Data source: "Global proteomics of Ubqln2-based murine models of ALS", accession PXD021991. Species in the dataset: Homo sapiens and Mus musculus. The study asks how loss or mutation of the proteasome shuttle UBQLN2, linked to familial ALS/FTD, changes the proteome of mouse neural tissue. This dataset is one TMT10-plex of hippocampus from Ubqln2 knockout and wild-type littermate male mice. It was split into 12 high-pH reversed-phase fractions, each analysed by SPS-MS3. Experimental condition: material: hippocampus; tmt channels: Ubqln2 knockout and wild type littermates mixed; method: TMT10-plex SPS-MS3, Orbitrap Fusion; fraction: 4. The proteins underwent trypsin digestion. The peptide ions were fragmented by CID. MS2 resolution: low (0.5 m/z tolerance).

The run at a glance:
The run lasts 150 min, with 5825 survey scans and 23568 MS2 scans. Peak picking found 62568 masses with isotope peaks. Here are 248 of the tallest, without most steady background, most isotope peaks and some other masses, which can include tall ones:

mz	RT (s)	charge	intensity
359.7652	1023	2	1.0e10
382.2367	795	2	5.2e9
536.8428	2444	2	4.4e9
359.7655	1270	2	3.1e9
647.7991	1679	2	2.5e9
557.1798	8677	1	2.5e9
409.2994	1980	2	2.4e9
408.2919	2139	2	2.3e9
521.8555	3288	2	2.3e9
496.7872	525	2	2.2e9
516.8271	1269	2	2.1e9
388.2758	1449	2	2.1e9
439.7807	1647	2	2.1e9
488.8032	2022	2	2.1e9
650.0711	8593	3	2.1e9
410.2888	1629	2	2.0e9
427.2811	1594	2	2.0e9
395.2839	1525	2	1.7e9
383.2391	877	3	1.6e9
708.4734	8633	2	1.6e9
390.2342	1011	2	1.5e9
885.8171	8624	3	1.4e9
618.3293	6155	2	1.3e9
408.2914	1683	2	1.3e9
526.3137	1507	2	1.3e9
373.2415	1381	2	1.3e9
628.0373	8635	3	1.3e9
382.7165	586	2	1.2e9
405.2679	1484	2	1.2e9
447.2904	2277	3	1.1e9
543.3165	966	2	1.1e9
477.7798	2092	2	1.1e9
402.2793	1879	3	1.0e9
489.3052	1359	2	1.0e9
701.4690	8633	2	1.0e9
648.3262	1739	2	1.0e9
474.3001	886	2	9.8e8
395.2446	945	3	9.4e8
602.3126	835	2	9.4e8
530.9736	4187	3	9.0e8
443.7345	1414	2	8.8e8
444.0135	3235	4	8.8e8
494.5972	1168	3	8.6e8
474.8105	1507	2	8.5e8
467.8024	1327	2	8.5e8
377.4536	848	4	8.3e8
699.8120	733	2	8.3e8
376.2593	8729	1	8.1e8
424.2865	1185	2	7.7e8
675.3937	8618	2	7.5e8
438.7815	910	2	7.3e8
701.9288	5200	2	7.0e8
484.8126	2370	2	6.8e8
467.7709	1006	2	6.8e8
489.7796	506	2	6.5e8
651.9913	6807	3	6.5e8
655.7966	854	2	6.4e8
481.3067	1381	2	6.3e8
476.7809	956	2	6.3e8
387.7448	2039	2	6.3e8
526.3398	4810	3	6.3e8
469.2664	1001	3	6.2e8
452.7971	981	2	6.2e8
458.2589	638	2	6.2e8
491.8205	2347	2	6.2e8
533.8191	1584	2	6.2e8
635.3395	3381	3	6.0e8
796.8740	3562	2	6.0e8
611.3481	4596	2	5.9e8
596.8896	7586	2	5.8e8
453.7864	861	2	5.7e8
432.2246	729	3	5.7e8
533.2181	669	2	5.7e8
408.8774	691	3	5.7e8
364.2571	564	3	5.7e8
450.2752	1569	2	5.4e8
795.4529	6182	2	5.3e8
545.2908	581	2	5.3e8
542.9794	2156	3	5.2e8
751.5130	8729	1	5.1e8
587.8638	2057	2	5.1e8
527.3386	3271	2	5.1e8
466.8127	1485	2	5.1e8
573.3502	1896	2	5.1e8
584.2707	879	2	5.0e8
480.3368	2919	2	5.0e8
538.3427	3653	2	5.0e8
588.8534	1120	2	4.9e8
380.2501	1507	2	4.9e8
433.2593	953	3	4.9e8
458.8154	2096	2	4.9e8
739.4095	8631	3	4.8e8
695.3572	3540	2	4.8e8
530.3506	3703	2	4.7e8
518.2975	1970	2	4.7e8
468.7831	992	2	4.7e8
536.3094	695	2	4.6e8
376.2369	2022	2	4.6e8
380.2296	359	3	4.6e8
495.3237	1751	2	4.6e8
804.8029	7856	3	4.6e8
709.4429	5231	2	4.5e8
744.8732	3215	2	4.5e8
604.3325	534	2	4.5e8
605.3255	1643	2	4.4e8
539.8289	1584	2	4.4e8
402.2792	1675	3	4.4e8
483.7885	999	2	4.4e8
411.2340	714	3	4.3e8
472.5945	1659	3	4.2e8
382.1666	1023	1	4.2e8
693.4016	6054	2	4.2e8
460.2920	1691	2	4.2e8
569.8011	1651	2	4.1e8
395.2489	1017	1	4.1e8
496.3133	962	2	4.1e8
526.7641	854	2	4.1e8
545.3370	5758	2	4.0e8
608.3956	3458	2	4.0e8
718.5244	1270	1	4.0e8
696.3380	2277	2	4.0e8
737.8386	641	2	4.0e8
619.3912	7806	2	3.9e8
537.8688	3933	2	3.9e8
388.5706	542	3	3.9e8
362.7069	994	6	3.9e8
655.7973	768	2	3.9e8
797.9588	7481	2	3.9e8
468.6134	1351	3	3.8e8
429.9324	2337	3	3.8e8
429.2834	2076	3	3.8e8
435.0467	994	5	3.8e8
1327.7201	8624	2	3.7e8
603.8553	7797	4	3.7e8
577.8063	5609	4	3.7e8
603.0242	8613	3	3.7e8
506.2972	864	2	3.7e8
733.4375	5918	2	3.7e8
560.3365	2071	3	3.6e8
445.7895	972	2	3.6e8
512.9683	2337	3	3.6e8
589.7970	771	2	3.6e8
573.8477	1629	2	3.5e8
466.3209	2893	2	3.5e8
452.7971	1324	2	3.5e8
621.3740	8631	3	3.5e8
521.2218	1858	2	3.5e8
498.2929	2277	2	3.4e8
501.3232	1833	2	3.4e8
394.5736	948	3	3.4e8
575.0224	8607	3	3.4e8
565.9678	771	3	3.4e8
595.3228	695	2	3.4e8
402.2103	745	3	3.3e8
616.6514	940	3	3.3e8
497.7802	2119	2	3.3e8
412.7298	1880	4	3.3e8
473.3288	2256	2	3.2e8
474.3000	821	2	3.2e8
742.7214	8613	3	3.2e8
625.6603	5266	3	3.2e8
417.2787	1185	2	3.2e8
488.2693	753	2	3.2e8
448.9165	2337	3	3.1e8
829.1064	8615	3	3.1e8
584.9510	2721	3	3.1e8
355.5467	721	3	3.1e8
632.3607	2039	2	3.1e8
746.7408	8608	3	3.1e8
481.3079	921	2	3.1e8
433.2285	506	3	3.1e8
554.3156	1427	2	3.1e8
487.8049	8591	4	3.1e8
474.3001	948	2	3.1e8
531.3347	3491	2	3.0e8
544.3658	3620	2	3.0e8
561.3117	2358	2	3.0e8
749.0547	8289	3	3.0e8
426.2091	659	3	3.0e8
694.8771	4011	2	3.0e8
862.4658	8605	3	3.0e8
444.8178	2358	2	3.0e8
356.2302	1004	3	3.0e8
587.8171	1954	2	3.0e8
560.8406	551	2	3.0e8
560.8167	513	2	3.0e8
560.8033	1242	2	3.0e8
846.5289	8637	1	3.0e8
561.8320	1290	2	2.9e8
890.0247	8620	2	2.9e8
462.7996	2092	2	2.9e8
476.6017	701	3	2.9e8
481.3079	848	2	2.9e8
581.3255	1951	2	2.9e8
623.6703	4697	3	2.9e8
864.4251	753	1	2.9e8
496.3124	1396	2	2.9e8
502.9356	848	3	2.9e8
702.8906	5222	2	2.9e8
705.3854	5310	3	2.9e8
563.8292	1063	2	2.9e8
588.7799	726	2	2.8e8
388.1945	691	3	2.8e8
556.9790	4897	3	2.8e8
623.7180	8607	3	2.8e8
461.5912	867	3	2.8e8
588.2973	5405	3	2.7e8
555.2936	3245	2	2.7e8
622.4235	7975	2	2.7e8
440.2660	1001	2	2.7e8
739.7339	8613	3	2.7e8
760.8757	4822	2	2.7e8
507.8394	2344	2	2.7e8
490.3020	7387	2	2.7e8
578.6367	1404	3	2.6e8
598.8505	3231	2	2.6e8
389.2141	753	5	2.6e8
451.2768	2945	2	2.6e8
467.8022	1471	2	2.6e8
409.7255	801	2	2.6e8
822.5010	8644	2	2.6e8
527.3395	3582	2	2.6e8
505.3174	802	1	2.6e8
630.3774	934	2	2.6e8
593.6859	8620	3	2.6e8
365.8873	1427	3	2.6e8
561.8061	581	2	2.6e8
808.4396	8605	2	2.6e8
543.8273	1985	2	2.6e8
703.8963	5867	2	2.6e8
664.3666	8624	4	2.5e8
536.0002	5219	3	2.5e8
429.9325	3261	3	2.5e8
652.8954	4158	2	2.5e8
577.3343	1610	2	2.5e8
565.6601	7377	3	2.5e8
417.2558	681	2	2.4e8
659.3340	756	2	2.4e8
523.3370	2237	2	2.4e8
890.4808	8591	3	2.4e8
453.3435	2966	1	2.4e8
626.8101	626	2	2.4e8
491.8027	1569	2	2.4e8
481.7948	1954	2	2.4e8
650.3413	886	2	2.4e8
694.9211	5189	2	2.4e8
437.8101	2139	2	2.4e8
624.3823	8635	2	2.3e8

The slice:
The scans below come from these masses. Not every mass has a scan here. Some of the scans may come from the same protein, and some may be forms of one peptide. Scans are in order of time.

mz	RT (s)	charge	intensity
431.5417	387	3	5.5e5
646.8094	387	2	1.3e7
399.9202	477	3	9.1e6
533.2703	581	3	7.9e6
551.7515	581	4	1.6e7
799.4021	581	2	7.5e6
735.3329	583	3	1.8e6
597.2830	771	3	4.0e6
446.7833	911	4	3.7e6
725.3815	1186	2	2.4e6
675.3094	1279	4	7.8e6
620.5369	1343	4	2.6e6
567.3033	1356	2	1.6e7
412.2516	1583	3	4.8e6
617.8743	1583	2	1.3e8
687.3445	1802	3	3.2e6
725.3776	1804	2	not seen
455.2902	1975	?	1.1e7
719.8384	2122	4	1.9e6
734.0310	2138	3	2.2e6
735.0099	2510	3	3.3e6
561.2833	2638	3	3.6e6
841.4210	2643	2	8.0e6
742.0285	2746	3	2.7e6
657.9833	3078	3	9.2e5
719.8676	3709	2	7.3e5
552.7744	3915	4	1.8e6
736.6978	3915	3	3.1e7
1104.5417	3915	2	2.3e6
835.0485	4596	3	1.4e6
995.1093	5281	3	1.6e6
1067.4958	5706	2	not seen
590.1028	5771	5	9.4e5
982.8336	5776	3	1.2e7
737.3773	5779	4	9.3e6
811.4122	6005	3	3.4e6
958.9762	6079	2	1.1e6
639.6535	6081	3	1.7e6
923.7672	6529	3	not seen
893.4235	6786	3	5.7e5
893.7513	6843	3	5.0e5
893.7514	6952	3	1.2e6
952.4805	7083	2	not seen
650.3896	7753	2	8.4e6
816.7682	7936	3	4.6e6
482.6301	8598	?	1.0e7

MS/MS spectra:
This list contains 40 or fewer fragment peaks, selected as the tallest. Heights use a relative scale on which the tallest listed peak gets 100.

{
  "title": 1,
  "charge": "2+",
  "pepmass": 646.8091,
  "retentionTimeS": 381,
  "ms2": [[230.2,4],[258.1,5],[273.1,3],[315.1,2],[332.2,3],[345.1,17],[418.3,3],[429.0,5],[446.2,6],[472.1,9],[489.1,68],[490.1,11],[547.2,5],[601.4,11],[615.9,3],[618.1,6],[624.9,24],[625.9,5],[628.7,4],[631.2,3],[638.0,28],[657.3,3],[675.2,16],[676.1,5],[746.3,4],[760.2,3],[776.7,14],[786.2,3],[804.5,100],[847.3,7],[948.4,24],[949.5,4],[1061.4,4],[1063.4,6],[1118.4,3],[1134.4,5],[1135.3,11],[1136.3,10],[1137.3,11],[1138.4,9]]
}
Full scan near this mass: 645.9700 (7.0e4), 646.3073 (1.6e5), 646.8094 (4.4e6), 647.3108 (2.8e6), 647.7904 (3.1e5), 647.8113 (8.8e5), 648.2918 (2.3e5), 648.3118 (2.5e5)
Match: [TMT6plex]-DTTQEPC[Carbamidomethyl]GR
Estimated probability: 99%
Competing matches: none found
Peak annotations:
489.1,y4
618.1,y5
746.3,y6
847.3,y7
948.4,y8
345.1,b1
446.2,b2
547.2,b3
675.2,b4
804.5,b5
1061.4,b7
1118.4,b8
472.1,y4-NH3
657.3,b4-H2O
786.2,b5-H2O
638.0,precursor-H2O++
490.1,y4 iso1
676.1,b4 iso1
949.5,y8 iso1

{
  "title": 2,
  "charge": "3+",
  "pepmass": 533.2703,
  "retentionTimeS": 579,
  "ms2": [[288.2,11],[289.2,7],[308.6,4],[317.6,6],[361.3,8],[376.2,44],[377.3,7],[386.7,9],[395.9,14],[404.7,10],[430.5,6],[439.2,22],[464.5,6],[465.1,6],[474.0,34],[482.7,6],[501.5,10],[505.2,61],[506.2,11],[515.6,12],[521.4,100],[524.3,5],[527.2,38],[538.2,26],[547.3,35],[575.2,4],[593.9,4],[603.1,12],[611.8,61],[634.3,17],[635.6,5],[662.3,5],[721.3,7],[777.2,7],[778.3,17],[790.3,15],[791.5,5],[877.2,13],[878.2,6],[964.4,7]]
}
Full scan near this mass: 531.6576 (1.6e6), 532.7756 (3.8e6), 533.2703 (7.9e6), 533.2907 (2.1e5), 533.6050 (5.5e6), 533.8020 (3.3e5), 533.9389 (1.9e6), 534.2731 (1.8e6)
Match: [TMT6plex]-EESSQSSEEK[TMT6plex]
Estimated probability: 99%
Competing matches: none found
Peak annotations:
376.2,y1
505.2,y2
634.3,y3
317.6,y3++
721.3,y4
361.3,y4++
404.7,y5++
575.2,b3
288.2,b3++
662.3,b4
790.3,b5
877.2,b6
439.2,b6++
964.4,b7
482.7,b7++
611.8,b9++
386.7,b5-H2O++
474.0,b7-H2O++
538.2,b8-H2O++
395.9,b5++ or y5-H2O++
547.3,b8++ or a3
527.2,precursor-H2O+++
377.3,y1 iso1
506.2,y2 iso1
791.5,b5 iso1
878.2,b6 iso1

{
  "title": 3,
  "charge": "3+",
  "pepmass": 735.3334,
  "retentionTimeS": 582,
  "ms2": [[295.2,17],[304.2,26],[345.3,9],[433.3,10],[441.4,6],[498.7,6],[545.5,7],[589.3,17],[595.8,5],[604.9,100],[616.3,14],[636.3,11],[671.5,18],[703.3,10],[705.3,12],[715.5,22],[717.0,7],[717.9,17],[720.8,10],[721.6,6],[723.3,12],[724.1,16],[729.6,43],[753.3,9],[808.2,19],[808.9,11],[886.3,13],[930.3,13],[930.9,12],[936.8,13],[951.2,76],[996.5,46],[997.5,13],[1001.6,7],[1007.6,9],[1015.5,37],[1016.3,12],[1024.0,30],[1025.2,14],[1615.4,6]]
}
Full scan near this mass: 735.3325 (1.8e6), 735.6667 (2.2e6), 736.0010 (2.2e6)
Match: [TMT6plex]-DSLAHQDTC[Carbamidomethyl]ENDREER
Estimated probability: 99%
Competing matches: none found
Peak annotations:
304.2,y2
433.3,y3
589.3,y4
295.2,y4++
604.9,y9++
930.9,y15++
345.3,b1
616.3,b4
753.3,b5
441.4,b6++
996.5,b7
498.7,b7++
1615.4,b12
808.2,b12++
886.3,b13++
951.2,b14++
1015.5,b15++
595.8,y9-H2O++
729.6,precursor-H2O+++
997.5,b7 iso1

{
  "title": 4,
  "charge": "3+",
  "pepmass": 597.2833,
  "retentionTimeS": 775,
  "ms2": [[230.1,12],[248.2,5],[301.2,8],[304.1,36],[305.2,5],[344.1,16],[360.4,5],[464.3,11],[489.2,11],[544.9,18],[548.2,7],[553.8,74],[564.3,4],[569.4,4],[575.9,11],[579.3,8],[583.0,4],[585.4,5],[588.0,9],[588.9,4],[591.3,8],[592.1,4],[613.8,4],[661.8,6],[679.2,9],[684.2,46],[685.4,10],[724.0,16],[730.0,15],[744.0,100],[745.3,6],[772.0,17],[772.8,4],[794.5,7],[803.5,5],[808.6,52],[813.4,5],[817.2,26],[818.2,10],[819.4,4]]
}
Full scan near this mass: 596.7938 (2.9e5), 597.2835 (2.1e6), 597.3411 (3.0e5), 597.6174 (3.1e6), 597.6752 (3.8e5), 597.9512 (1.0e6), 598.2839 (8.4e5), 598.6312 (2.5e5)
Match: [TMT6plex]-NPQDEQERMEER
Estimated probability: 99%
Competing matches: none found
Peak annotations:
304.1,y2
564.3,y4
489.2,y7++
553.8,y8++
724.0,y11++
344.1,b1
569.4,b3
684.2,b4
813.4,b5
613.8,b8++
679.2,b9++
744.0,b10++
808.6,b11++
591.3,precursor-H2O+++
685.4,b4 iso1

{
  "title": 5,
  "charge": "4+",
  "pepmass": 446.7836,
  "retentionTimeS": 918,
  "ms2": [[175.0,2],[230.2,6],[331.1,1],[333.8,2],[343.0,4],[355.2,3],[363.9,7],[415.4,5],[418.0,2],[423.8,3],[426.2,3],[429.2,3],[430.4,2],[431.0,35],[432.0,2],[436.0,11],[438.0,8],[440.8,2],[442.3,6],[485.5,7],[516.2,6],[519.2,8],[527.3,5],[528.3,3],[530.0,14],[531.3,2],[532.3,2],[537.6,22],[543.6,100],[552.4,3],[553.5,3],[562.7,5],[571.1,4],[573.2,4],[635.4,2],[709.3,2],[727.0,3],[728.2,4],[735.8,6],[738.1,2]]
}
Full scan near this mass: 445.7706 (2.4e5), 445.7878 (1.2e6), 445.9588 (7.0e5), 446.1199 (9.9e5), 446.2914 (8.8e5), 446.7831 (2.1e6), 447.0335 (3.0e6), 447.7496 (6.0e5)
Match: [TMT6plex]-TGGAGAGK[TMT6plex]PPK[TMT6plex]R
Estimated probability: 98%
Competing matches: none found
Peak annotations:
571.1,y6++
516.2,b4
573.2,b5
530.0,b8++
537.6,b11+++

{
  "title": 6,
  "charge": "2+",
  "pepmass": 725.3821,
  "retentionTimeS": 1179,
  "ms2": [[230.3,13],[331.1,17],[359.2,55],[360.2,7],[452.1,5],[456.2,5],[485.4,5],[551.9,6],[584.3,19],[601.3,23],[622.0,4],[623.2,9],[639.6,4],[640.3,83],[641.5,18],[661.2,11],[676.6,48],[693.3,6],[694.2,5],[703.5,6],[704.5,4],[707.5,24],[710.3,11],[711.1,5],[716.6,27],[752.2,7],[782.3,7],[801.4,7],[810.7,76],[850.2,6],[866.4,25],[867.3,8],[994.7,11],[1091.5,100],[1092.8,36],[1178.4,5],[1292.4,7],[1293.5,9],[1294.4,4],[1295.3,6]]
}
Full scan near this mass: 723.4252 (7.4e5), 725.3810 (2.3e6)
Match: [TMT6plex]-EPQPEPSPSPR
Estimated probability: 99%
Competing matches: none found
Peak annotations:
640.3,y6
866.4,y8
1091.5,y10
584.3,b3
1178.4,b9
331.1,a1
359.2,y3 or b1
716.6,precursor-H2O++
867.3,y8 iso1

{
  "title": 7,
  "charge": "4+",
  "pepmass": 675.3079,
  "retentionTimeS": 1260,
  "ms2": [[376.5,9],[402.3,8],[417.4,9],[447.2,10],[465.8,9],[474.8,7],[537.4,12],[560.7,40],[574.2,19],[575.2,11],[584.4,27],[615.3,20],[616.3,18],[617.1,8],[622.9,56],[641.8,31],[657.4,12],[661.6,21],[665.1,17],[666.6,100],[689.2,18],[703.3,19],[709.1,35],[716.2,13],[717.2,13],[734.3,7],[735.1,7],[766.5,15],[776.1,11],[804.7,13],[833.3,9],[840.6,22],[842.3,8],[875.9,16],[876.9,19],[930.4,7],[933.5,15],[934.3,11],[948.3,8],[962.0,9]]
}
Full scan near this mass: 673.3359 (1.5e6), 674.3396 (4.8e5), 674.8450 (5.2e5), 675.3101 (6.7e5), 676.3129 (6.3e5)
Match: [TMT6plex]-SHLAEDSQTHSADAADGSDGDLNR
Estimated probability: 90%
Competing matches: none found
Peak annotations:
402.3,y3
574.2,y5
689.2,y6
833.3,y8
417.4,y8++
948.3,y9
474.8,y9++
840.6,b14++
560.7,b14+++
875.9,b15++
933.5,b16++
622.9,b16+++
962.0,b17++
641.8,b17+++
709.1,b19+++
766.5,b21+++
842.3,b23+++
930.4,y9-H2O

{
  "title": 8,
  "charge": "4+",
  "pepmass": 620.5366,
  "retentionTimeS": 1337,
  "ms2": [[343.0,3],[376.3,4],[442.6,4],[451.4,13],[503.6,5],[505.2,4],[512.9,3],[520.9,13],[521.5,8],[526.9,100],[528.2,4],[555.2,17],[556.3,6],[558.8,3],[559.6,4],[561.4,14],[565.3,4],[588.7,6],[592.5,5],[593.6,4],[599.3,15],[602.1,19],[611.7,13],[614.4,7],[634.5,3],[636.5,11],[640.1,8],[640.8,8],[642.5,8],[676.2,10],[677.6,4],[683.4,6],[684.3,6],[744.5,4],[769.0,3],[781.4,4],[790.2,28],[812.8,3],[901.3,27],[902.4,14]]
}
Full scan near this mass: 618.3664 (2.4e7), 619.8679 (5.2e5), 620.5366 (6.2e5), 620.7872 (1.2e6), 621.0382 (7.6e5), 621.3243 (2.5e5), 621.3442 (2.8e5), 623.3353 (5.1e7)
Match: [TMT6plex]-IPDENGHDRAEDPQDEQER
Estimated probability: 99%
Competing matches: none found
Peak annotations:
676.2,y5
901.3,y7
451.4,y7++
744.5,y12++
812.8,y13++
599.3,y15+++
642.5,y16+++
555.2,b3
790.2,b12++
526.9,b12+++
602.1,b14+++
556.3,b3 iso1

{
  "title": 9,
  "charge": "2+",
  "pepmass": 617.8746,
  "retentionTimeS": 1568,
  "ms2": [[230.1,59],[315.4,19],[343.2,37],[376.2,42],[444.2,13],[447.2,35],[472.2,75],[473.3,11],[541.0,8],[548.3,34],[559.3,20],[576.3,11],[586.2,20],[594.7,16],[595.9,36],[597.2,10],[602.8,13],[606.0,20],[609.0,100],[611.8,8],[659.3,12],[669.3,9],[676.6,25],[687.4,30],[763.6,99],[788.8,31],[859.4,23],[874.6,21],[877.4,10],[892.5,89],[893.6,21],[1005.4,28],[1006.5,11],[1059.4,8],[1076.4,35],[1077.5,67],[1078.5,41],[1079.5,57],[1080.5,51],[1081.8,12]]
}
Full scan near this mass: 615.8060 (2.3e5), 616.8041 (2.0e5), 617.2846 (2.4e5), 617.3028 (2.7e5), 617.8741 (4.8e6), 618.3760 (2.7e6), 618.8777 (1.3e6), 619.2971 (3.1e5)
Match: [TMT6plex]-IESQTAK[TMT6plex]
Estimated probability: 99%
Competing matches: none found
Peak annotations:
376.2,y1
447.2,y2
548.3,y3
676.6,y4
763.6,y5
892.5,y6
343.2,b1
472.2,b2
559.3,b3
687.4,b4
859.4,b6
669.3,b4-H2O
315.4,a1
444.2,a2
659.3,y4-NH3 or a4
609.0,precursor-H2O++
473.3,b2 iso1
893.6,y6 iso1

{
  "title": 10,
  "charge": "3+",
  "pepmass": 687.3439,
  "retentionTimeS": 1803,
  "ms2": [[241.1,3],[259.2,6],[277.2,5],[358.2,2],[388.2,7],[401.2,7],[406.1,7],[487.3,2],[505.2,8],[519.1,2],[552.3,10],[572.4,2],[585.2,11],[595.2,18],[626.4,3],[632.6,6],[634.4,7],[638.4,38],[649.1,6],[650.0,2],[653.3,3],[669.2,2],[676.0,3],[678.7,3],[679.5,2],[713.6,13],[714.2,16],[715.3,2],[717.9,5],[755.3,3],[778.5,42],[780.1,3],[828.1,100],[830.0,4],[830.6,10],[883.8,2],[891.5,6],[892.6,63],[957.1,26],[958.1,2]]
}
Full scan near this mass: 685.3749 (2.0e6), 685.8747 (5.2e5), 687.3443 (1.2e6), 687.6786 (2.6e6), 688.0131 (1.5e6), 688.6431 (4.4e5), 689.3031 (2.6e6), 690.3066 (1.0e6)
Match: [TMT6plex]-GNPQEGK[TMT6plex]QEEVEEE
Estimated probability: 99%
Competing matches: none found
Peak annotations:
277.2,y2
406.1,y3
505.2,y4
634.4,y5
891.5,y7
653.3,y9++
717.9,y10++
830.6,y12++
401.2,b2
626.4,b4
755.3,b5
585.2,b7++
714.2,b9++
778.5,b10++
828.1,b11++
892.6,b12++
957.1,b13++
388.2,y3-H2O

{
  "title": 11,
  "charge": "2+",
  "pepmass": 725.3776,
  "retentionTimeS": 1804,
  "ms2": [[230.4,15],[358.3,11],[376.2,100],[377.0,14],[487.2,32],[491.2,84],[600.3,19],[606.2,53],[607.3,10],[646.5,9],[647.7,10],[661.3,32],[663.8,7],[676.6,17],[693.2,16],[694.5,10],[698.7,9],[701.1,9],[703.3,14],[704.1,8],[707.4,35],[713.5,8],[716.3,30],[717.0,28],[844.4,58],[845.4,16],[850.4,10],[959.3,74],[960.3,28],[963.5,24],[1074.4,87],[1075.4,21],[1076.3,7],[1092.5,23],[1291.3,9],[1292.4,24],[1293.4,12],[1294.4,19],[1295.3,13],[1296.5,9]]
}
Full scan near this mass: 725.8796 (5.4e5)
Match: [TMT6plex]-QELEDN[Deamidated]DK[TMT6plex]
Estimated probability: 99%
Competing matches: none found
Peak annotations:
376.2,y1
491.2,y2
606.2,y3
850.4,y5
963.5,y6
1092.5,y7
487.2,b2
600.3,b3
844.4,b5
959.3,b6
1074.4,b7
703.3,y4-H2O
358.3,b1 or y1-H2O
716.3,precursor-H2O++
377.0,y1 iso1
607.3,y3 iso1
704.1,y4-H2O iso1
845.4,b5 iso1
960.3,b6 iso1
1075.4,b7 iso1

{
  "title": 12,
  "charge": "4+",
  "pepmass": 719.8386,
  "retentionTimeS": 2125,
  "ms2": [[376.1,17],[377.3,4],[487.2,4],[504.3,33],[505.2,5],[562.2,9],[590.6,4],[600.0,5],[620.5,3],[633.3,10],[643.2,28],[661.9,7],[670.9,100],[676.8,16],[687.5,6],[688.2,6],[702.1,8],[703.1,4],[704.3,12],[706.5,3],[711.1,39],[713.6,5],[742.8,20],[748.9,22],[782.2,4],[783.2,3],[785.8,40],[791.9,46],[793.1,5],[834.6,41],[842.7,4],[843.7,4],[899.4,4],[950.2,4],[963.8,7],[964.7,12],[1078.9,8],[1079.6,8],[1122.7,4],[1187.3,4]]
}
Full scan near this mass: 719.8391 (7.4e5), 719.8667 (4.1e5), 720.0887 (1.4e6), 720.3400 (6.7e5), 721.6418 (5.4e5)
Match: [TMT6plex]-TVSGEESHC[Carbamidomethyl]ESHDLETESEQK[TMT6plex]
Estimated probability: 99%
Competing matches: none found
Peak annotations:
376.1,y1
504.3,y2
633.3,y3
1079.6,y7
785.8,b12++
842.7,b13++
562.2,b13+++
899.4,b14++
963.8,b15++
643.2,b15+++
1122.7,b18++
748.9,b18+++
791.9,b19+++
834.6,b20+++
487.2,y2-NH3
742.8,b18-H2O+++
505.2,y2 iso1

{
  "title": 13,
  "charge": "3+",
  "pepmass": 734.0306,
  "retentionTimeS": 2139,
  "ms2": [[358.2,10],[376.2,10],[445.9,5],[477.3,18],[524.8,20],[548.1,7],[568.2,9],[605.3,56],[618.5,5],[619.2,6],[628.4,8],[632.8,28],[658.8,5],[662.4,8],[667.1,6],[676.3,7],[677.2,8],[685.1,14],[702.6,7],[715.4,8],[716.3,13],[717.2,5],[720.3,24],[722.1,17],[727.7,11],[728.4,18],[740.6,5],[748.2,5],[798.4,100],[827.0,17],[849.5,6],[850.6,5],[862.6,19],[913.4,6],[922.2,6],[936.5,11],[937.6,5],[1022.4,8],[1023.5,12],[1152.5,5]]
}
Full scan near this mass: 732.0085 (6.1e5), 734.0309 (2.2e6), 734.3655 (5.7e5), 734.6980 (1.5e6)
Match: [TMT6plex]-ERAEGFESESEDGATK[TMT6plex]
Estimated probability: 99%
Competing matches: none found
Peak annotations:
376.2,y1
477.3,y2
605.3,y4
720.3,y5
849.5,y6
936.5,y7
1152.5,y9
715.4,b4
676.3,b10++
798.4,b12++
827.0,b13++
862.6,b14++
358.2,y1-H2O or b4++
524.8,b7++ or y8-NH3++
728.4,precursor-H2O+++
937.6,y7 iso1

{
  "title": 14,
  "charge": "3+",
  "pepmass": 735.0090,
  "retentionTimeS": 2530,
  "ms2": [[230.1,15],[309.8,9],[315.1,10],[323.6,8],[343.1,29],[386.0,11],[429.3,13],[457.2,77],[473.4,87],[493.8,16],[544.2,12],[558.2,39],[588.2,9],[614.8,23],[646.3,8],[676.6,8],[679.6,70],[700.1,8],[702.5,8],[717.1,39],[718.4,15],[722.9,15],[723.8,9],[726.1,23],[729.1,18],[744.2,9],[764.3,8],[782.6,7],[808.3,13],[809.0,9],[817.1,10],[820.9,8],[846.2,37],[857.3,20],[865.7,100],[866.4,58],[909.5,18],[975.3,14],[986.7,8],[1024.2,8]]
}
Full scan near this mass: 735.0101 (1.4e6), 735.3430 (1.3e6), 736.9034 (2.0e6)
Match: [TMT6plex]-RMEPNEELEEEDSPGGR
Estimated probability: 99%
Competing matches: none found
Peak annotations:
386.0,y4
588.2,y6
717.1,y7
846.2,y8
975.3,y9
646.3,b3
323.6,b3++
857.3,b5
429.3,b5++
493.8,b6++
558.2,b7++
614.8,b8++
679.6,b9++
744.2,b10++
808.3,b11++
865.7,b12++
986.7,b15++
700.1,y7-NH3
909.5,y16++ or b13++
729.1,precursor-H2O+++

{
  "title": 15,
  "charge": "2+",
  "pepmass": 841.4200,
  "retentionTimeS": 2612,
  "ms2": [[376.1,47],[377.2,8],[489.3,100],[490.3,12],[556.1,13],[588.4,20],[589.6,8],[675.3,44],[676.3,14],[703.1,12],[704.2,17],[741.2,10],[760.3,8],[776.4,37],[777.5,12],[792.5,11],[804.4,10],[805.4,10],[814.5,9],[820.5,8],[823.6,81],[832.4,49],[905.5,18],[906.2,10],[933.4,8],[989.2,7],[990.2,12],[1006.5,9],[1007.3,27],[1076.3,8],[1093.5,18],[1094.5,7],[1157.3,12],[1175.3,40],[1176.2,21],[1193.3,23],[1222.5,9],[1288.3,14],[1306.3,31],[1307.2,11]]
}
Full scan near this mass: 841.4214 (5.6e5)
Match: NDETESTETSVLK[TMT6plex]
Estimated probability: 99%
Competing matches: none found
Peak annotations:
376.1,y1
489.3,y2
588.4,y3
675.3,y4
776.4,y5
905.5,y6
1006.5,y7
1093.5,y8
1222.5,y9
1007.3,b9
1193.3,b11
760.3,b7-NH3
989.2,b9-H2O
990.2,b9-NH3
1076.3,b10-H2O
832.4,precursor-H2O++
377.2,y1 iso1
490.3,y2 iso1
676.3,y4 iso1
777.5,y5 iso1
1094.5,y8 iso1

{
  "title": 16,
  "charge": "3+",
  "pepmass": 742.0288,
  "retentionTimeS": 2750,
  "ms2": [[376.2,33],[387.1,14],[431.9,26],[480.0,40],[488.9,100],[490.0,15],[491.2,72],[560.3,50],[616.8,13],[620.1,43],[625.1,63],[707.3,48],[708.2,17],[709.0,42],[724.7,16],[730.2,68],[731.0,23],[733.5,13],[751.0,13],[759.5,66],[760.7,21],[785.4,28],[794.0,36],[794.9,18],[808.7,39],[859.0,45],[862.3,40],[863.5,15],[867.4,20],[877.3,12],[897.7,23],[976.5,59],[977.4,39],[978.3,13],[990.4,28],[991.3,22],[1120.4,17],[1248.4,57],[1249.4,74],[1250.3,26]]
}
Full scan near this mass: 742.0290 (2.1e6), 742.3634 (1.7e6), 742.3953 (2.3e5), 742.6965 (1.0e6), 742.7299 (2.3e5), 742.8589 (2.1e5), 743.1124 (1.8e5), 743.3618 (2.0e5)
Match: [TMT6plex]-M[Oxidation]NEEIQEEPATSEDK[TMT6plex]
Estimated probability: 99%
Competing matches: none found
Peak annotations:
376.2,y1
491.2,y2
707.3,y4
976.5,y7
488.9,y7++
620.1,b3
862.3,b5
990.4,b6
560.3,b7++
1248.4,b8
625.1,b8++
709.0,b10++
759.5,b11++
794.0,b12-H2O++ or y12-H2O++
867.4,y13++ or b13++
708.2,y4 iso1
977.4,y7 iso1
991.3,b6 iso1

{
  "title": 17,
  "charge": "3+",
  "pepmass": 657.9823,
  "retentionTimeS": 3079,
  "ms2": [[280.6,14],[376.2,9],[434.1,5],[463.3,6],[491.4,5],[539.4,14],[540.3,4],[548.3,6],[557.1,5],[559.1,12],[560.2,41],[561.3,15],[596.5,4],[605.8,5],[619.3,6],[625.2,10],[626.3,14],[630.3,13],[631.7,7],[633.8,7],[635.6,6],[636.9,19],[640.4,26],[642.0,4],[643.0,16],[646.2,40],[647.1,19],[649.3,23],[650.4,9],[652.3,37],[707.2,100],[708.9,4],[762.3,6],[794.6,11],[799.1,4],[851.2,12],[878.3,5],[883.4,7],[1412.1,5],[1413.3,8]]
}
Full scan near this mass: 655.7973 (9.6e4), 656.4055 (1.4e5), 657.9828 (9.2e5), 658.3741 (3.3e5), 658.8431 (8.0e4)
Match: [TMT6plex]-S[Phospho]PSADQSLDDSPSK[TMT6plex]
Estimated probability: 65%
Competing matches: [TMT6plex]-SPS[Phospho]ADQSLDDSPSK[TMT6plex] (20%); [TMT6plex]-SPSADQS[Phospho]LDDSPSK[TMT6plex] (10%)
These differ only in where the modification sits.
Peak annotations (top candidate):
376.2,y1
463.3,y2
560.2,y3
280.6,y3++
762.3,y5
548.3,b8++
605.8,b9++
707.2,b11++
799.1,b13++
630.3,y4-NH3
878.3,b6-NH3
539.4,y8++ or b8-H2O++
625.2,precursor-H3PO4+++
561.3,y3 iso1

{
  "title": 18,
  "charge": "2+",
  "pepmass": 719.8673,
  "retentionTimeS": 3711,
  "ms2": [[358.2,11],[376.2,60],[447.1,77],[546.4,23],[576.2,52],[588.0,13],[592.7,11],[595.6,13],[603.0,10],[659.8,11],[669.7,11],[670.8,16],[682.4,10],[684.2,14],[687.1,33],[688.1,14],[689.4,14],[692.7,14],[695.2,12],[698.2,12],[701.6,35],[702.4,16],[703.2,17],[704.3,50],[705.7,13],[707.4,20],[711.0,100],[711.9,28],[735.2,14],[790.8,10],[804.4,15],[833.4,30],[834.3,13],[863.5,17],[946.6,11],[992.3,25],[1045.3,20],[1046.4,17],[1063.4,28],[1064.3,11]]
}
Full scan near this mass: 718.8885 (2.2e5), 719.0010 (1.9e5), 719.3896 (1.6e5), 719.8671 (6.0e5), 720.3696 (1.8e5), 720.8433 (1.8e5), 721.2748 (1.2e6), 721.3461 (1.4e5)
Match: TFDELEQEAK[TMT6plex]
Estimated probability: 99%
Competing matches: none found
Peak annotations:
376.2,y1
447.1,y2
576.2,y3
704.3,y4
833.4,y5
946.6,y6
735.2,b6
992.3,b8
1063.4,b9
358.2,y1-H2O
1045.3,b9-H2O
711.0,precursor-H2O++
834.3,y5 iso1
1046.4,b9-H2O iso1
1064.3,b9 iso1

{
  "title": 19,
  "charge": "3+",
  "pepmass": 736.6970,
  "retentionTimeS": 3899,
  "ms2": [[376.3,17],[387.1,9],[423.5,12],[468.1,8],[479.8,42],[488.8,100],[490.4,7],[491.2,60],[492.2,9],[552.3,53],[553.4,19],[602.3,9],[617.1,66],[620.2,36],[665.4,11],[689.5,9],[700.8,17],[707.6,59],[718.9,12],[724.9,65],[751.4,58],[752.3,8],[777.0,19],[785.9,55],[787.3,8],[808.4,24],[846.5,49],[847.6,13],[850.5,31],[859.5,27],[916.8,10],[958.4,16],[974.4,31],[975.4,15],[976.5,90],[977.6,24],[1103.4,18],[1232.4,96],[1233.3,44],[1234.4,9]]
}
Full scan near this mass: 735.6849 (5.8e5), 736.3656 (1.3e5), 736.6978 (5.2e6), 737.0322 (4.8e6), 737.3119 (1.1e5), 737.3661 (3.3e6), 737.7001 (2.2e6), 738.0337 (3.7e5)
Against scan 16, this peptide measures about 16.00 Da lighter. The peaks in common include scan 16's y1, y2, y4, y7 and y7++. Moved by the same mass, divided by the ion's charge: that scan's b5 to 846.5, b6 to 974.4, b7++ to 552.3, b8 to 1232.4, b8++ to 617.1.
Match: [TMT6plex]-MNEEIQEEPATSEDK[TMT6plex]
Estimated probability: 99%
Competing matches: none found
Peak annotations:
376.3,y1
491.2,y2
620.2,y3
707.6,y4
808.4,y5
976.5,y7
488.8,y7++
846.5,b5
974.4,b6
1103.4,b7
552.3,b7++
1232.4,b8
617.1,b8++
665.4,b9++
700.8,b10++
751.4,b11++
859.5,b13++
916.8,b14++
602.3,y3-H2O
958.4,y7-H2O
785.9,b12-H2O++
850.5,b13-H2O++
492.2,y2 iso1
847.6,b5 iso1
975.4,b6 iso1
977.6,y7 iso1
1233.3,b8 iso1

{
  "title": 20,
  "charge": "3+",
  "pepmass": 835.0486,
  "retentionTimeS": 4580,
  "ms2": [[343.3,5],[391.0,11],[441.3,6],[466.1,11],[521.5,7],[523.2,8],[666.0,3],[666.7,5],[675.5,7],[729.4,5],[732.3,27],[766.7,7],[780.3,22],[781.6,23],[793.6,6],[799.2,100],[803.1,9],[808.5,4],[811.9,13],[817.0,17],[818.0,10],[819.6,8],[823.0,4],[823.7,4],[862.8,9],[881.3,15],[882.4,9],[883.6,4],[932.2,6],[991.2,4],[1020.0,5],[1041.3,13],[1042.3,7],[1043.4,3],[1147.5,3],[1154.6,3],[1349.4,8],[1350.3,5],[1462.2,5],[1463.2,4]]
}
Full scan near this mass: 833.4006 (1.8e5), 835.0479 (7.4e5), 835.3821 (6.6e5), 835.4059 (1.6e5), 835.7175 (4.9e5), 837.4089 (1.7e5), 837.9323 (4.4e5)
Match: [TMT6plex]-IAEGESDTDSDLC[Carbamidomethyl]TPC[Carbamidomethyl]GPPPR
Estimated probability: 90%
Competing matches: none found
Peak annotations:
466.1,y4
523.2,y5
780.3,y7
391.0,y7++
881.3,y8
441.3,y8++
1041.3,y9
729.4,b5
1147.5,b9
1349.4,b11
675.5,b11++
732.3,b12++
811.9,b13++
862.8,b14++
803.1,b13-H2O++
882.4,y8 iso1
1042.3,y9 iso1
1350.3,b11 iso1

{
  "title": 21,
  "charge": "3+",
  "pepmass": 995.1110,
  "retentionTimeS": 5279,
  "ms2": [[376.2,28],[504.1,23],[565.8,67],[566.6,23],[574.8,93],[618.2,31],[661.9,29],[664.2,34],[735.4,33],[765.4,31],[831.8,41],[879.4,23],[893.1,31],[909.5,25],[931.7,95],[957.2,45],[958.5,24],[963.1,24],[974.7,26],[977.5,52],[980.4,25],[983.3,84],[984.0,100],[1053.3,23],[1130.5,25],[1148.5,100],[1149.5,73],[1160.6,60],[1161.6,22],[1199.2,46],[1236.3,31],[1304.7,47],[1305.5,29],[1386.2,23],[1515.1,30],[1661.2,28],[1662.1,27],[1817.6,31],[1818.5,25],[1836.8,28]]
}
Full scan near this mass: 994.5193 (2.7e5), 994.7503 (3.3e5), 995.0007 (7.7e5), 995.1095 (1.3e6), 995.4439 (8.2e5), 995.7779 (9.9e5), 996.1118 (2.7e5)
Match: [TMT6plex]-ETC[Carbamidomethyl]S[Phospho]PVSEGEEFSSPATNTC[Carbamidomethyl]GAK[TMT6plex]
Estimated probability: 80%
Competing matches: [TMT6plex]-ET[Phospho]C[Carbamidomethyl]SPVSEGEEFSSPATNTC[Carbamidomethyl]GAK[TMT6plex] (10%)
These differ only in where the modification sits.
Peak annotations (top candidate):
376.2,y1
504.1,y3
664.2,y4
765.4,y5
879.4,y6
980.4,y7
1148.5,y9
574.8,y9++
618.2,y10++
661.9,y11++
735.4,y12++
893.1,y15++
957.2,y16++
983.3,b6
1199.2,b8
831.8,b12++
1160.6,b19++
1304.7,b22++
1130.5,y9-H2O
1305.5,y11-NH3
909.5,b14-H2O++
1053.3,b17++ or b7-NH3
1149.5,y9 iso1

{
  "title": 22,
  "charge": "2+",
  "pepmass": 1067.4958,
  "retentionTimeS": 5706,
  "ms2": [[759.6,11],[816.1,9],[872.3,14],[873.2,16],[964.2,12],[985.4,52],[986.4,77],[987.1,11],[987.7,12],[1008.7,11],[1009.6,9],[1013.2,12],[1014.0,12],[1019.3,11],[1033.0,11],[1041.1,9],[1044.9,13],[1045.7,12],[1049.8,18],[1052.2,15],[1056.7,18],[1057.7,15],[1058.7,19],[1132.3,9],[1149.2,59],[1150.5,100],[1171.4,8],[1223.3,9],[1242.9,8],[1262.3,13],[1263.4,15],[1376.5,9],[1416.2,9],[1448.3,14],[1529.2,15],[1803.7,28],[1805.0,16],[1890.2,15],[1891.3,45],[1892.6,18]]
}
Match: [TMT6plex]-QNSEALIANDELDC[Carbamidomethyl]SPE
Estimated probability: 90%
Competing matches: none found
Peak annotations:
964.2,y8
1149.2,y10
1262.3,y11
872.3,b6
985.4,b7
1132.3,y10-NH3

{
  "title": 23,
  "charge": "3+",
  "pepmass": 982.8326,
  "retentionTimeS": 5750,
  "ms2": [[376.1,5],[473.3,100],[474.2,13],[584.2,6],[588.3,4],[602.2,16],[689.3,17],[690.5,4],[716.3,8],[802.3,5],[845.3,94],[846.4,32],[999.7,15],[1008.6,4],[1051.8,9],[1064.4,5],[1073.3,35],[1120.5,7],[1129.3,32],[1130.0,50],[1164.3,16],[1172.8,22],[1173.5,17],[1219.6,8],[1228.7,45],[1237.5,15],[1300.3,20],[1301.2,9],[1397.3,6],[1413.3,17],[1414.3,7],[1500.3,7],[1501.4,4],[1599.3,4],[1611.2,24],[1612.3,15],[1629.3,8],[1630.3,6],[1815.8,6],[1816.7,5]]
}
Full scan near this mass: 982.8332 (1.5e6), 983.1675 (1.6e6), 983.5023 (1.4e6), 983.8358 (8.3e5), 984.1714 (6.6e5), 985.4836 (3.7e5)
Match: [TMT6plex]-EGATGAEPPQTETTSESLELSEPK[TMT6plex]
Estimated probability: 90%
Competing matches: none found
Peak annotations:
376.1,y1
473.3,y2
602.2,y3
689.3,y4
802.3,y5
1051.8,y17++
588.3,b4
716.3,b6
845.3,b7
1815.8,b16
1008.6,b18++
1073.3,b19++
1130.0,b20++
1172.8,b21++
1237.5,b22++
999.7,b18-H2O++
1120.5,b20-H2O++
1164.3,b21-H2O++
1228.7,b22-H2O++
474.2,y2 iso1
690.5,y4 iso1
846.4,b7 iso1
1816.7,b16 iso1

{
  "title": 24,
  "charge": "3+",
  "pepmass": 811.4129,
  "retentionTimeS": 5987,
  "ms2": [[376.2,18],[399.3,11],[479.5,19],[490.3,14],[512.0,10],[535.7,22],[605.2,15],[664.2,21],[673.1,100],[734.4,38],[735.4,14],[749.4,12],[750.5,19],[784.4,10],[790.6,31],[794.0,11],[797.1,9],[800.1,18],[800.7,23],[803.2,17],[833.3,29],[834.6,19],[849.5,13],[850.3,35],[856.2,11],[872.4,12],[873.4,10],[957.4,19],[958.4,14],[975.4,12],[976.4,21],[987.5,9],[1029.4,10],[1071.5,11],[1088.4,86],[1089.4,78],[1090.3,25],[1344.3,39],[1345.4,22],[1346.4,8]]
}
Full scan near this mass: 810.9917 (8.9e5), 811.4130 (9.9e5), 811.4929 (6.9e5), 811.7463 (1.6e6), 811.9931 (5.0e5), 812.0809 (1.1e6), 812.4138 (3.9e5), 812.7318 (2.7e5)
Match: [TMT6plex]-QNSEEASLPGEDIVEDNK[TMT6plex]
Estimated probability: 90%
Competing matches: none found
Peak annotations:
376.2,y1
490.3,y2
605.2,y3
734.4,y4
833.3,y5
673.1,y10++
975.4,b7
1088.4,b8
800.7,b13++
850.3,b14++
957.4,b7-H2O
1071.5,b8-NH3
735.4,y4 iso1
958.4,b7-H2O iso1

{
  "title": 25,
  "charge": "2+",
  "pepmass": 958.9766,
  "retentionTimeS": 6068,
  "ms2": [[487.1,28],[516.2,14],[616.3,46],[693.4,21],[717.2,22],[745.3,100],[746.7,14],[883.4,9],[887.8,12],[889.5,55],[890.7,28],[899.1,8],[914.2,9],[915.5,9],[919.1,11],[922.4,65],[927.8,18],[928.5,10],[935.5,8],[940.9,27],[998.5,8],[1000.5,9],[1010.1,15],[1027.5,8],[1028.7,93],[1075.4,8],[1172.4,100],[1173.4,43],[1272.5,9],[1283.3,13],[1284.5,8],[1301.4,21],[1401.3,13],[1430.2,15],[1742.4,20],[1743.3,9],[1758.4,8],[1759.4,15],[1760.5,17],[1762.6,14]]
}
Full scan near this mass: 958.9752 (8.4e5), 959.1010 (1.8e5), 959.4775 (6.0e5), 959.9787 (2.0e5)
Match: [TMT6plex]-AGEEEPGEPFEIVER
Estimated probability: 99%
Competing matches: none found
Peak annotations:
516.2,y4
889.5,y7
1075.4,y9
1172.4,y10
1301.4,y11
487.1,b3
616.3,b4
745.3,b5
899.1,b7
1272.5,b10
717.2,a5
890.7,y7 iso1
1173.4,y10 iso1

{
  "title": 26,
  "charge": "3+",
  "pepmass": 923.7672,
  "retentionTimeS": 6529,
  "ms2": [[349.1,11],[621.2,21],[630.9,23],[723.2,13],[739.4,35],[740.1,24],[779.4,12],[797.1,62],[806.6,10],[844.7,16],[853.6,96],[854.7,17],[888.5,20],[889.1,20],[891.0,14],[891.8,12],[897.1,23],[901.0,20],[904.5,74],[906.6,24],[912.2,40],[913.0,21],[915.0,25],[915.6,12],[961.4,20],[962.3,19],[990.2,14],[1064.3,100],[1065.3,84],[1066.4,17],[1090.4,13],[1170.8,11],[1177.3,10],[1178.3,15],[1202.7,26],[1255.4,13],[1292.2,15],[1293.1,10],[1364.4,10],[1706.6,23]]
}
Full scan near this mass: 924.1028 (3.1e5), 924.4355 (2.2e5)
Match: [TMT6plex]-EFDPSGVESTQADLPN[Deamidated]ESSSLSSR
Estimated probability: 85%
Competing matches: none of these (15%)
Peak annotations:
349.1,y3
723.2,y7
1064.3,y10
904.5,y17++
621.2,b3
961.4,b7
1090.4,b8
739.4,b12++
853.6,b14++
797.1,y15++ or b13++
1177.3,y11 or b9
1065.3,y10 iso1

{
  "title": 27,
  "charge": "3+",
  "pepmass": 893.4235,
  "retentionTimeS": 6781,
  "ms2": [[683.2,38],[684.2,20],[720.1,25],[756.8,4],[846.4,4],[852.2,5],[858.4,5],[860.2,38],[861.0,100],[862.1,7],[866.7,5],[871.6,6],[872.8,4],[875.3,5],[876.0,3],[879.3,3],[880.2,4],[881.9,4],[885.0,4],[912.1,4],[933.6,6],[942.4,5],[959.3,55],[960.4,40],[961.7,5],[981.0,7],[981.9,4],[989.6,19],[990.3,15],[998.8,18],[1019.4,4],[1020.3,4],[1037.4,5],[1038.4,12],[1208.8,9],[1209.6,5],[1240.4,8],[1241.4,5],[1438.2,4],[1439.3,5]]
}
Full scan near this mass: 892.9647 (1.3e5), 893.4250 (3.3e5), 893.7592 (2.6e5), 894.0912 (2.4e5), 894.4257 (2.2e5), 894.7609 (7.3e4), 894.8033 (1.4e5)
Match: [TMT6plex]-ENGSDNLPPSPGSGDQTLPDHAPF
Estimated probability: 60%
Competing matches: none of these (40%)
Peak annotations:
683.2,y6
720.1,y14++
860.2,y17++
846.4,b6
959.3,b7
1240.4,b10
998.8,b18++
1208.8,b22++
879.3,y8-H2O
989.6,b18-H2O++
1038.4,b8-H2O or b19-H2O++
684.2,y6 iso1
960.4,b7 iso1
1241.4,b10 iso1

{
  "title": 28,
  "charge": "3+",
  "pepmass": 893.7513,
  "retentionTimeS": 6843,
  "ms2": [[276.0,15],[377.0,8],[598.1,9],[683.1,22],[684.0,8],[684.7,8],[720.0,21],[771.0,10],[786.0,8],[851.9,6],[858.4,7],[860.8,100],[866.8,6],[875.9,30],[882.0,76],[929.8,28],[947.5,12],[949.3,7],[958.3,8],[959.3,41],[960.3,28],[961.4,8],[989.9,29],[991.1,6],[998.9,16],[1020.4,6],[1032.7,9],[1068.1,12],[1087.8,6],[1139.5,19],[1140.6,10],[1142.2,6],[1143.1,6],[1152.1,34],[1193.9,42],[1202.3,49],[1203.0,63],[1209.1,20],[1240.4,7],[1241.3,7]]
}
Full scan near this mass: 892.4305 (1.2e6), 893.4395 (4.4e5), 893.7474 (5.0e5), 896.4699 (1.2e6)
Match: [TMT6plex]-EN[Deamidated]GSDNLPPSPGSGDQTLPDHAPF
Estimated probability: 35%
Competing matches: [TMT6plex]-ENGSDN[Deamidated]LPPSPGSGDQTLPDHAPF (5%); none of these (60%)
These differ only in where the modification sits.
Peak annotations (top candidate):
683.1,y6
720.0,y14++
860.8,y17++
998.9,b18++
1209.1,b22++
1152.1,y23-H2O++
989.9,b18-H2O++
684.0,y6 iso1

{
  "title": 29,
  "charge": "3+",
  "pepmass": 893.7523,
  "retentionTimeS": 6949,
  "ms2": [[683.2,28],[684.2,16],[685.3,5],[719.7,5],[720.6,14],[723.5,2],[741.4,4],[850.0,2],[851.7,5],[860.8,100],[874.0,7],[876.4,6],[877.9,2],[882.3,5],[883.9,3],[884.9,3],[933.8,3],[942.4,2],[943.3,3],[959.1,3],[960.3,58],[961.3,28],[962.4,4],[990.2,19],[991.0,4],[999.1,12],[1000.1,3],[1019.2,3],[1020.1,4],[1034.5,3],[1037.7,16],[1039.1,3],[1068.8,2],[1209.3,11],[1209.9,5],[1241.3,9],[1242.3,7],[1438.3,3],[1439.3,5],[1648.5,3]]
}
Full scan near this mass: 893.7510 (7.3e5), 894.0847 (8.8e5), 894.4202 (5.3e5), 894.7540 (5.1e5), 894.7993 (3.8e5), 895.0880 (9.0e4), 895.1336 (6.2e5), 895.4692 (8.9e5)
Match: [TMT6plex]-EN[Deamidated]GSDNLPPSPGSGDQTLPDHAPF
Estimated probability: 50%
Competing matches: [TMT6plex]-ENGSDN[Deamidated]LPPSPGSGDQTLPDHAPF (5%); none of these (45%)
These differ only in where the modification sits.
Peak annotations (top candidate):
683.2,y6
719.7,y14++
860.8,y17++
960.3,b7
1241.3,b10
999.1,b18++
1209.3,b22++
943.3,b7-NH3
990.2,b18-H2O++
684.2,y6 iso1
961.3,b7 iso1
1242.3,b10 iso1

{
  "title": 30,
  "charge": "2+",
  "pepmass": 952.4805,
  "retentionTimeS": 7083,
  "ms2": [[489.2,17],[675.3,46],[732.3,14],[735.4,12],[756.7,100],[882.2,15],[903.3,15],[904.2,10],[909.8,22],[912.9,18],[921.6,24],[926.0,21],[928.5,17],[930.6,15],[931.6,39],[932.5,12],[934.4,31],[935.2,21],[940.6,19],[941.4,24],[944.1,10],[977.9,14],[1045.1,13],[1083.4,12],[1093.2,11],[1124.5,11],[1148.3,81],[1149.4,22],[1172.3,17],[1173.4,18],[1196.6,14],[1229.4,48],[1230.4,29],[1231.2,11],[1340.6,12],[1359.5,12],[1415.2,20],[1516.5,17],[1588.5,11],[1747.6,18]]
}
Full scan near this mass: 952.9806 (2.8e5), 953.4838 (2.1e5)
Match: [TMT6plex]-SATGEGPFGDVAWAGPR
Estimated probability: 90%
Competing matches: none found
Peak annotations:
1172.3,y11
1229.4,y12
1415.2,y14
1516.5,y15
489.2,b3
675.3,b5
732.3,b6
1148.3,b10
944.1,precursor-NH3++
1149.4,b10 iso1
1230.4,y12 iso1

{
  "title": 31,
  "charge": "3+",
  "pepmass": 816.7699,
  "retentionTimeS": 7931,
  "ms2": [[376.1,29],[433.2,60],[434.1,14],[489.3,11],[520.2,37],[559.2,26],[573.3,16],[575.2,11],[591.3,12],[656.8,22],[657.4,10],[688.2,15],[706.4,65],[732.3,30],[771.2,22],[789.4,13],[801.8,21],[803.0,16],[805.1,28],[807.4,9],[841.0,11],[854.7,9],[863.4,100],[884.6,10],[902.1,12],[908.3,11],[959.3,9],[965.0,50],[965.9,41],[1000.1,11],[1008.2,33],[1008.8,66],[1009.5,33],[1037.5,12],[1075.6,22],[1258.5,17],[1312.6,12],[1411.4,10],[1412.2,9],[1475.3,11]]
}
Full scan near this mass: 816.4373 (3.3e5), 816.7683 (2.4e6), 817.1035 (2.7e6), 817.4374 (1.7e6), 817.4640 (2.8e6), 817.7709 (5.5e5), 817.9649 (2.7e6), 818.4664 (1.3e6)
Match: [TMT6plex]-ETIATYQLYVETTDASGK[TMT6plex]
Estimated probability: 99%
Competing matches: none found
Peak annotations:
376.1,y1
433.2,y2
520.2,y3
591.3,y4
807.4,y6
1037.5,y8
1312.6,b9
656.8,b9++
965.0,b15++
1008.8,b16++
688.2,y5-H2O
789.4,y6-H2O
573.3,b3 or y4-H2O
706.4,b10++ or y5
771.2,y12++ or b11++
908.3,y7 or b6
434.1,y2 iso1

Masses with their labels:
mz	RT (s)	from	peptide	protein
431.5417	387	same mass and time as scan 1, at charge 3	[TMT6plex]-DTTQEPC[Carbamidomethyl]GR	Ank2
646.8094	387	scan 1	[TMT6plex]-DTTQEPC[Carbamidomethyl]GR	Ank2
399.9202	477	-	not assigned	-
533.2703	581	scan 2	[TMT6plex]-EESSQSSEEK[TMT6plex]	Ank2
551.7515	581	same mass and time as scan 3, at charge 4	[TMT6plex]-DSLAHQDTC[Carbamidomethyl]ENDREER	Ank2
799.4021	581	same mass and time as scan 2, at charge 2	[TMT6plex]-EESSQSSEEK[TMT6plex]	Ank2
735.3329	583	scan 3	[TMT6plex]-DSLAHQDTC[Carbamidomethyl]ENDREER	Ank2
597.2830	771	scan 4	[TMT6plex]-NPQDEQERMEER	a variant or close relative of Ank2
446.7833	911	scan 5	[TMT6plex]-TGGAGAGK[TMT6plex]PPK[TMT6plex]R	Kcnq2 (or a close relative)
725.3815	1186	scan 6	[TMT6plex]-EPQPEPSPSPR	a variant or close relative of Kcnq2
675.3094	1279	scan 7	[TMT6plex]-SHLAEDSQTHSADAADGSDGDLNR	Ank2
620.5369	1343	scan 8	[TMT6plex]-IPDENGHDRAEDPQDEQER	Ank2
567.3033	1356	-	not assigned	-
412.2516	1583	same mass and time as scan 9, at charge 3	[TMT6plex]-IESQTAK[TMT6plex]	Ank2
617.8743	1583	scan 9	[TMT6plex]-IESQTAK[TMT6plex]	Ank2
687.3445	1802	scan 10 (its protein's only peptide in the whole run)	[TMT6plex]-GNPQEGK[TMT6plex]QEEVEEE	Slc44a2 (rests on one peptide)
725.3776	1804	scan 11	[TMT6plex]-QELEDN[Deamidated]DK[TMT6plex]	Ank2
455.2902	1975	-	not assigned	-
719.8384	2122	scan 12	[TMT6plex]-TVSGEESHC[Carbamidomethyl]ESHDLETESEQK[TMT6plex]	Ank2
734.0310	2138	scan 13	[TMT6plex]-ERAEGFESESEDGATK[TMT6plex]	Ank2
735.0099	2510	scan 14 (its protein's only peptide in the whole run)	[TMT6plex]-RMEPNEELEEEDSPGGR	Bles03 (rests on one peptide)
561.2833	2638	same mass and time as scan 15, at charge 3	NDETESTETSVLK[TMT6plex]	Ank2
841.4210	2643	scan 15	NDETESTETSVLK[TMT6plex]	Ank2
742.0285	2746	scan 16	[TMT6plex]-M[Oxidation]NEEIQEEPATSEDK[TMT6plex]	Ank2
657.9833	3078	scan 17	[TMT6plex]-S[Phospho]PSADQSLDDSPSK[TMT6plex] (site uncertain)	Kcnq2 (or a close relative)
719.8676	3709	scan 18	TFDELEQEAK[TMT6plex]	Ank2
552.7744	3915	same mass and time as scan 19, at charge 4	[TMT6plex]-MNEEIQEEPATSEDK[TMT6plex]	Ank2
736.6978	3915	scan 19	[TMT6plex]-MNEEIQEEPATSEDK[TMT6plex]	Ank2
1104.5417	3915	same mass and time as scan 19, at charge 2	[TMT6plex]-MNEEIQEEPATSEDK[TMT6plex]	Ank2
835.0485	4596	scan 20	[TMT6plex]-IAEGESDTDSDLC[Carbamidomethyl]TPC[Carbamidomethyl]GPPPR	Kcnq2 (or a close relative)
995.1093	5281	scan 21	[TMT6plex]-ETC[Carbamidomethyl]S[Phospho]PVSEGEEFSSPATNTC[Carbamidomethyl]GAK[TMT6plex] (site uncertain)	Slc7a14
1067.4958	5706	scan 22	[TMT6plex]-QNSEALIANDELDC[Carbamidomethyl]SPE	Slc7a14
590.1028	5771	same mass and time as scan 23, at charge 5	[TMT6plex]-EGATGAEPPQTETTSESLELSEPK[TMT6plex]	Ank2
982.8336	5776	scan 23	[TMT6plex]-EGATGAEPPQTETTSESLELSEPK[TMT6plex]	Ank2
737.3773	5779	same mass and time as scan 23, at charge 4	[TMT6plex]-EGATGAEPPQTETTSESLELSEPK[TMT6plex]	Ank2
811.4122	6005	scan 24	[TMT6plex]-QNSEEASLPGEDIVEDNK[TMT6plex]	Kcnq2 (or a close relative)
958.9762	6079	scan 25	[TMT6plex]-AGEEEPGEPFEIVER	Ank2
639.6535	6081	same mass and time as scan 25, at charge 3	[TMT6plex]-AGEEEPGEPFEIVER	Ank2
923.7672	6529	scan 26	[TMT6plex]-EFDPSGVESTQADLPN[Deamidated]ESSSLSSR	Ank2
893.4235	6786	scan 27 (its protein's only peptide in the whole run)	[TMT6plex]-ENGSDNLPPSPGSGDQTLPDHAPF (uncertain)	Tpd52l2, if the peptide is right (rests on one peptide)
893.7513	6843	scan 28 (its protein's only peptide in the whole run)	[TMT6plex]-EN[Deamidated]GSDNLPPSPGSGDQTLPDHAPF (only a guess)	Tpd52l2, if the peptide is right (rests on one peptide)
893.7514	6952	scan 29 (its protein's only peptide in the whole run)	[TMT6plex]-EN[Deamidated]GSDNLPPSPGSGDQTLPDHAPF (only a guess)	Tpd52l2, if the peptide is right (rests on one peptide)
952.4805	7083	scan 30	[TMT6plex]-SATGEGPFGDVAWAGPR	Kcnq2 (or a close relative)
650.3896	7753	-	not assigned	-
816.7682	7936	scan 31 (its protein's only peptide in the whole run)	[TMT6plex]-ETIATYQLYVETTDASGK[TMT6plex]	Cdh13 (rests on one peptide)
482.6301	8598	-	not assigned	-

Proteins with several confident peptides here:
- Scans 1, 2, 3, 4, 7, 8, 9, 11, 12, 13, 15, 16, 18, 19, 23, 25 and 26: 16 peptides of Ankyrin-2 (Ank2, Q8C8R3) or of its close relatives.
- Scans 5, 6, 17, 20, 24 and 30: 6 peptides of Isoform 12 of Potassium voltage-gated channel subfamily KQT member 2 (Kcnq2, Q9Z351-12) or of its close relatives.
- Scans 21 and 22: 2 peptides of Solute carrier family 7 member 14 (Slc7a14, Q8BXR1). These scans cover residues 462-484 and 755-771 of its 771 residues.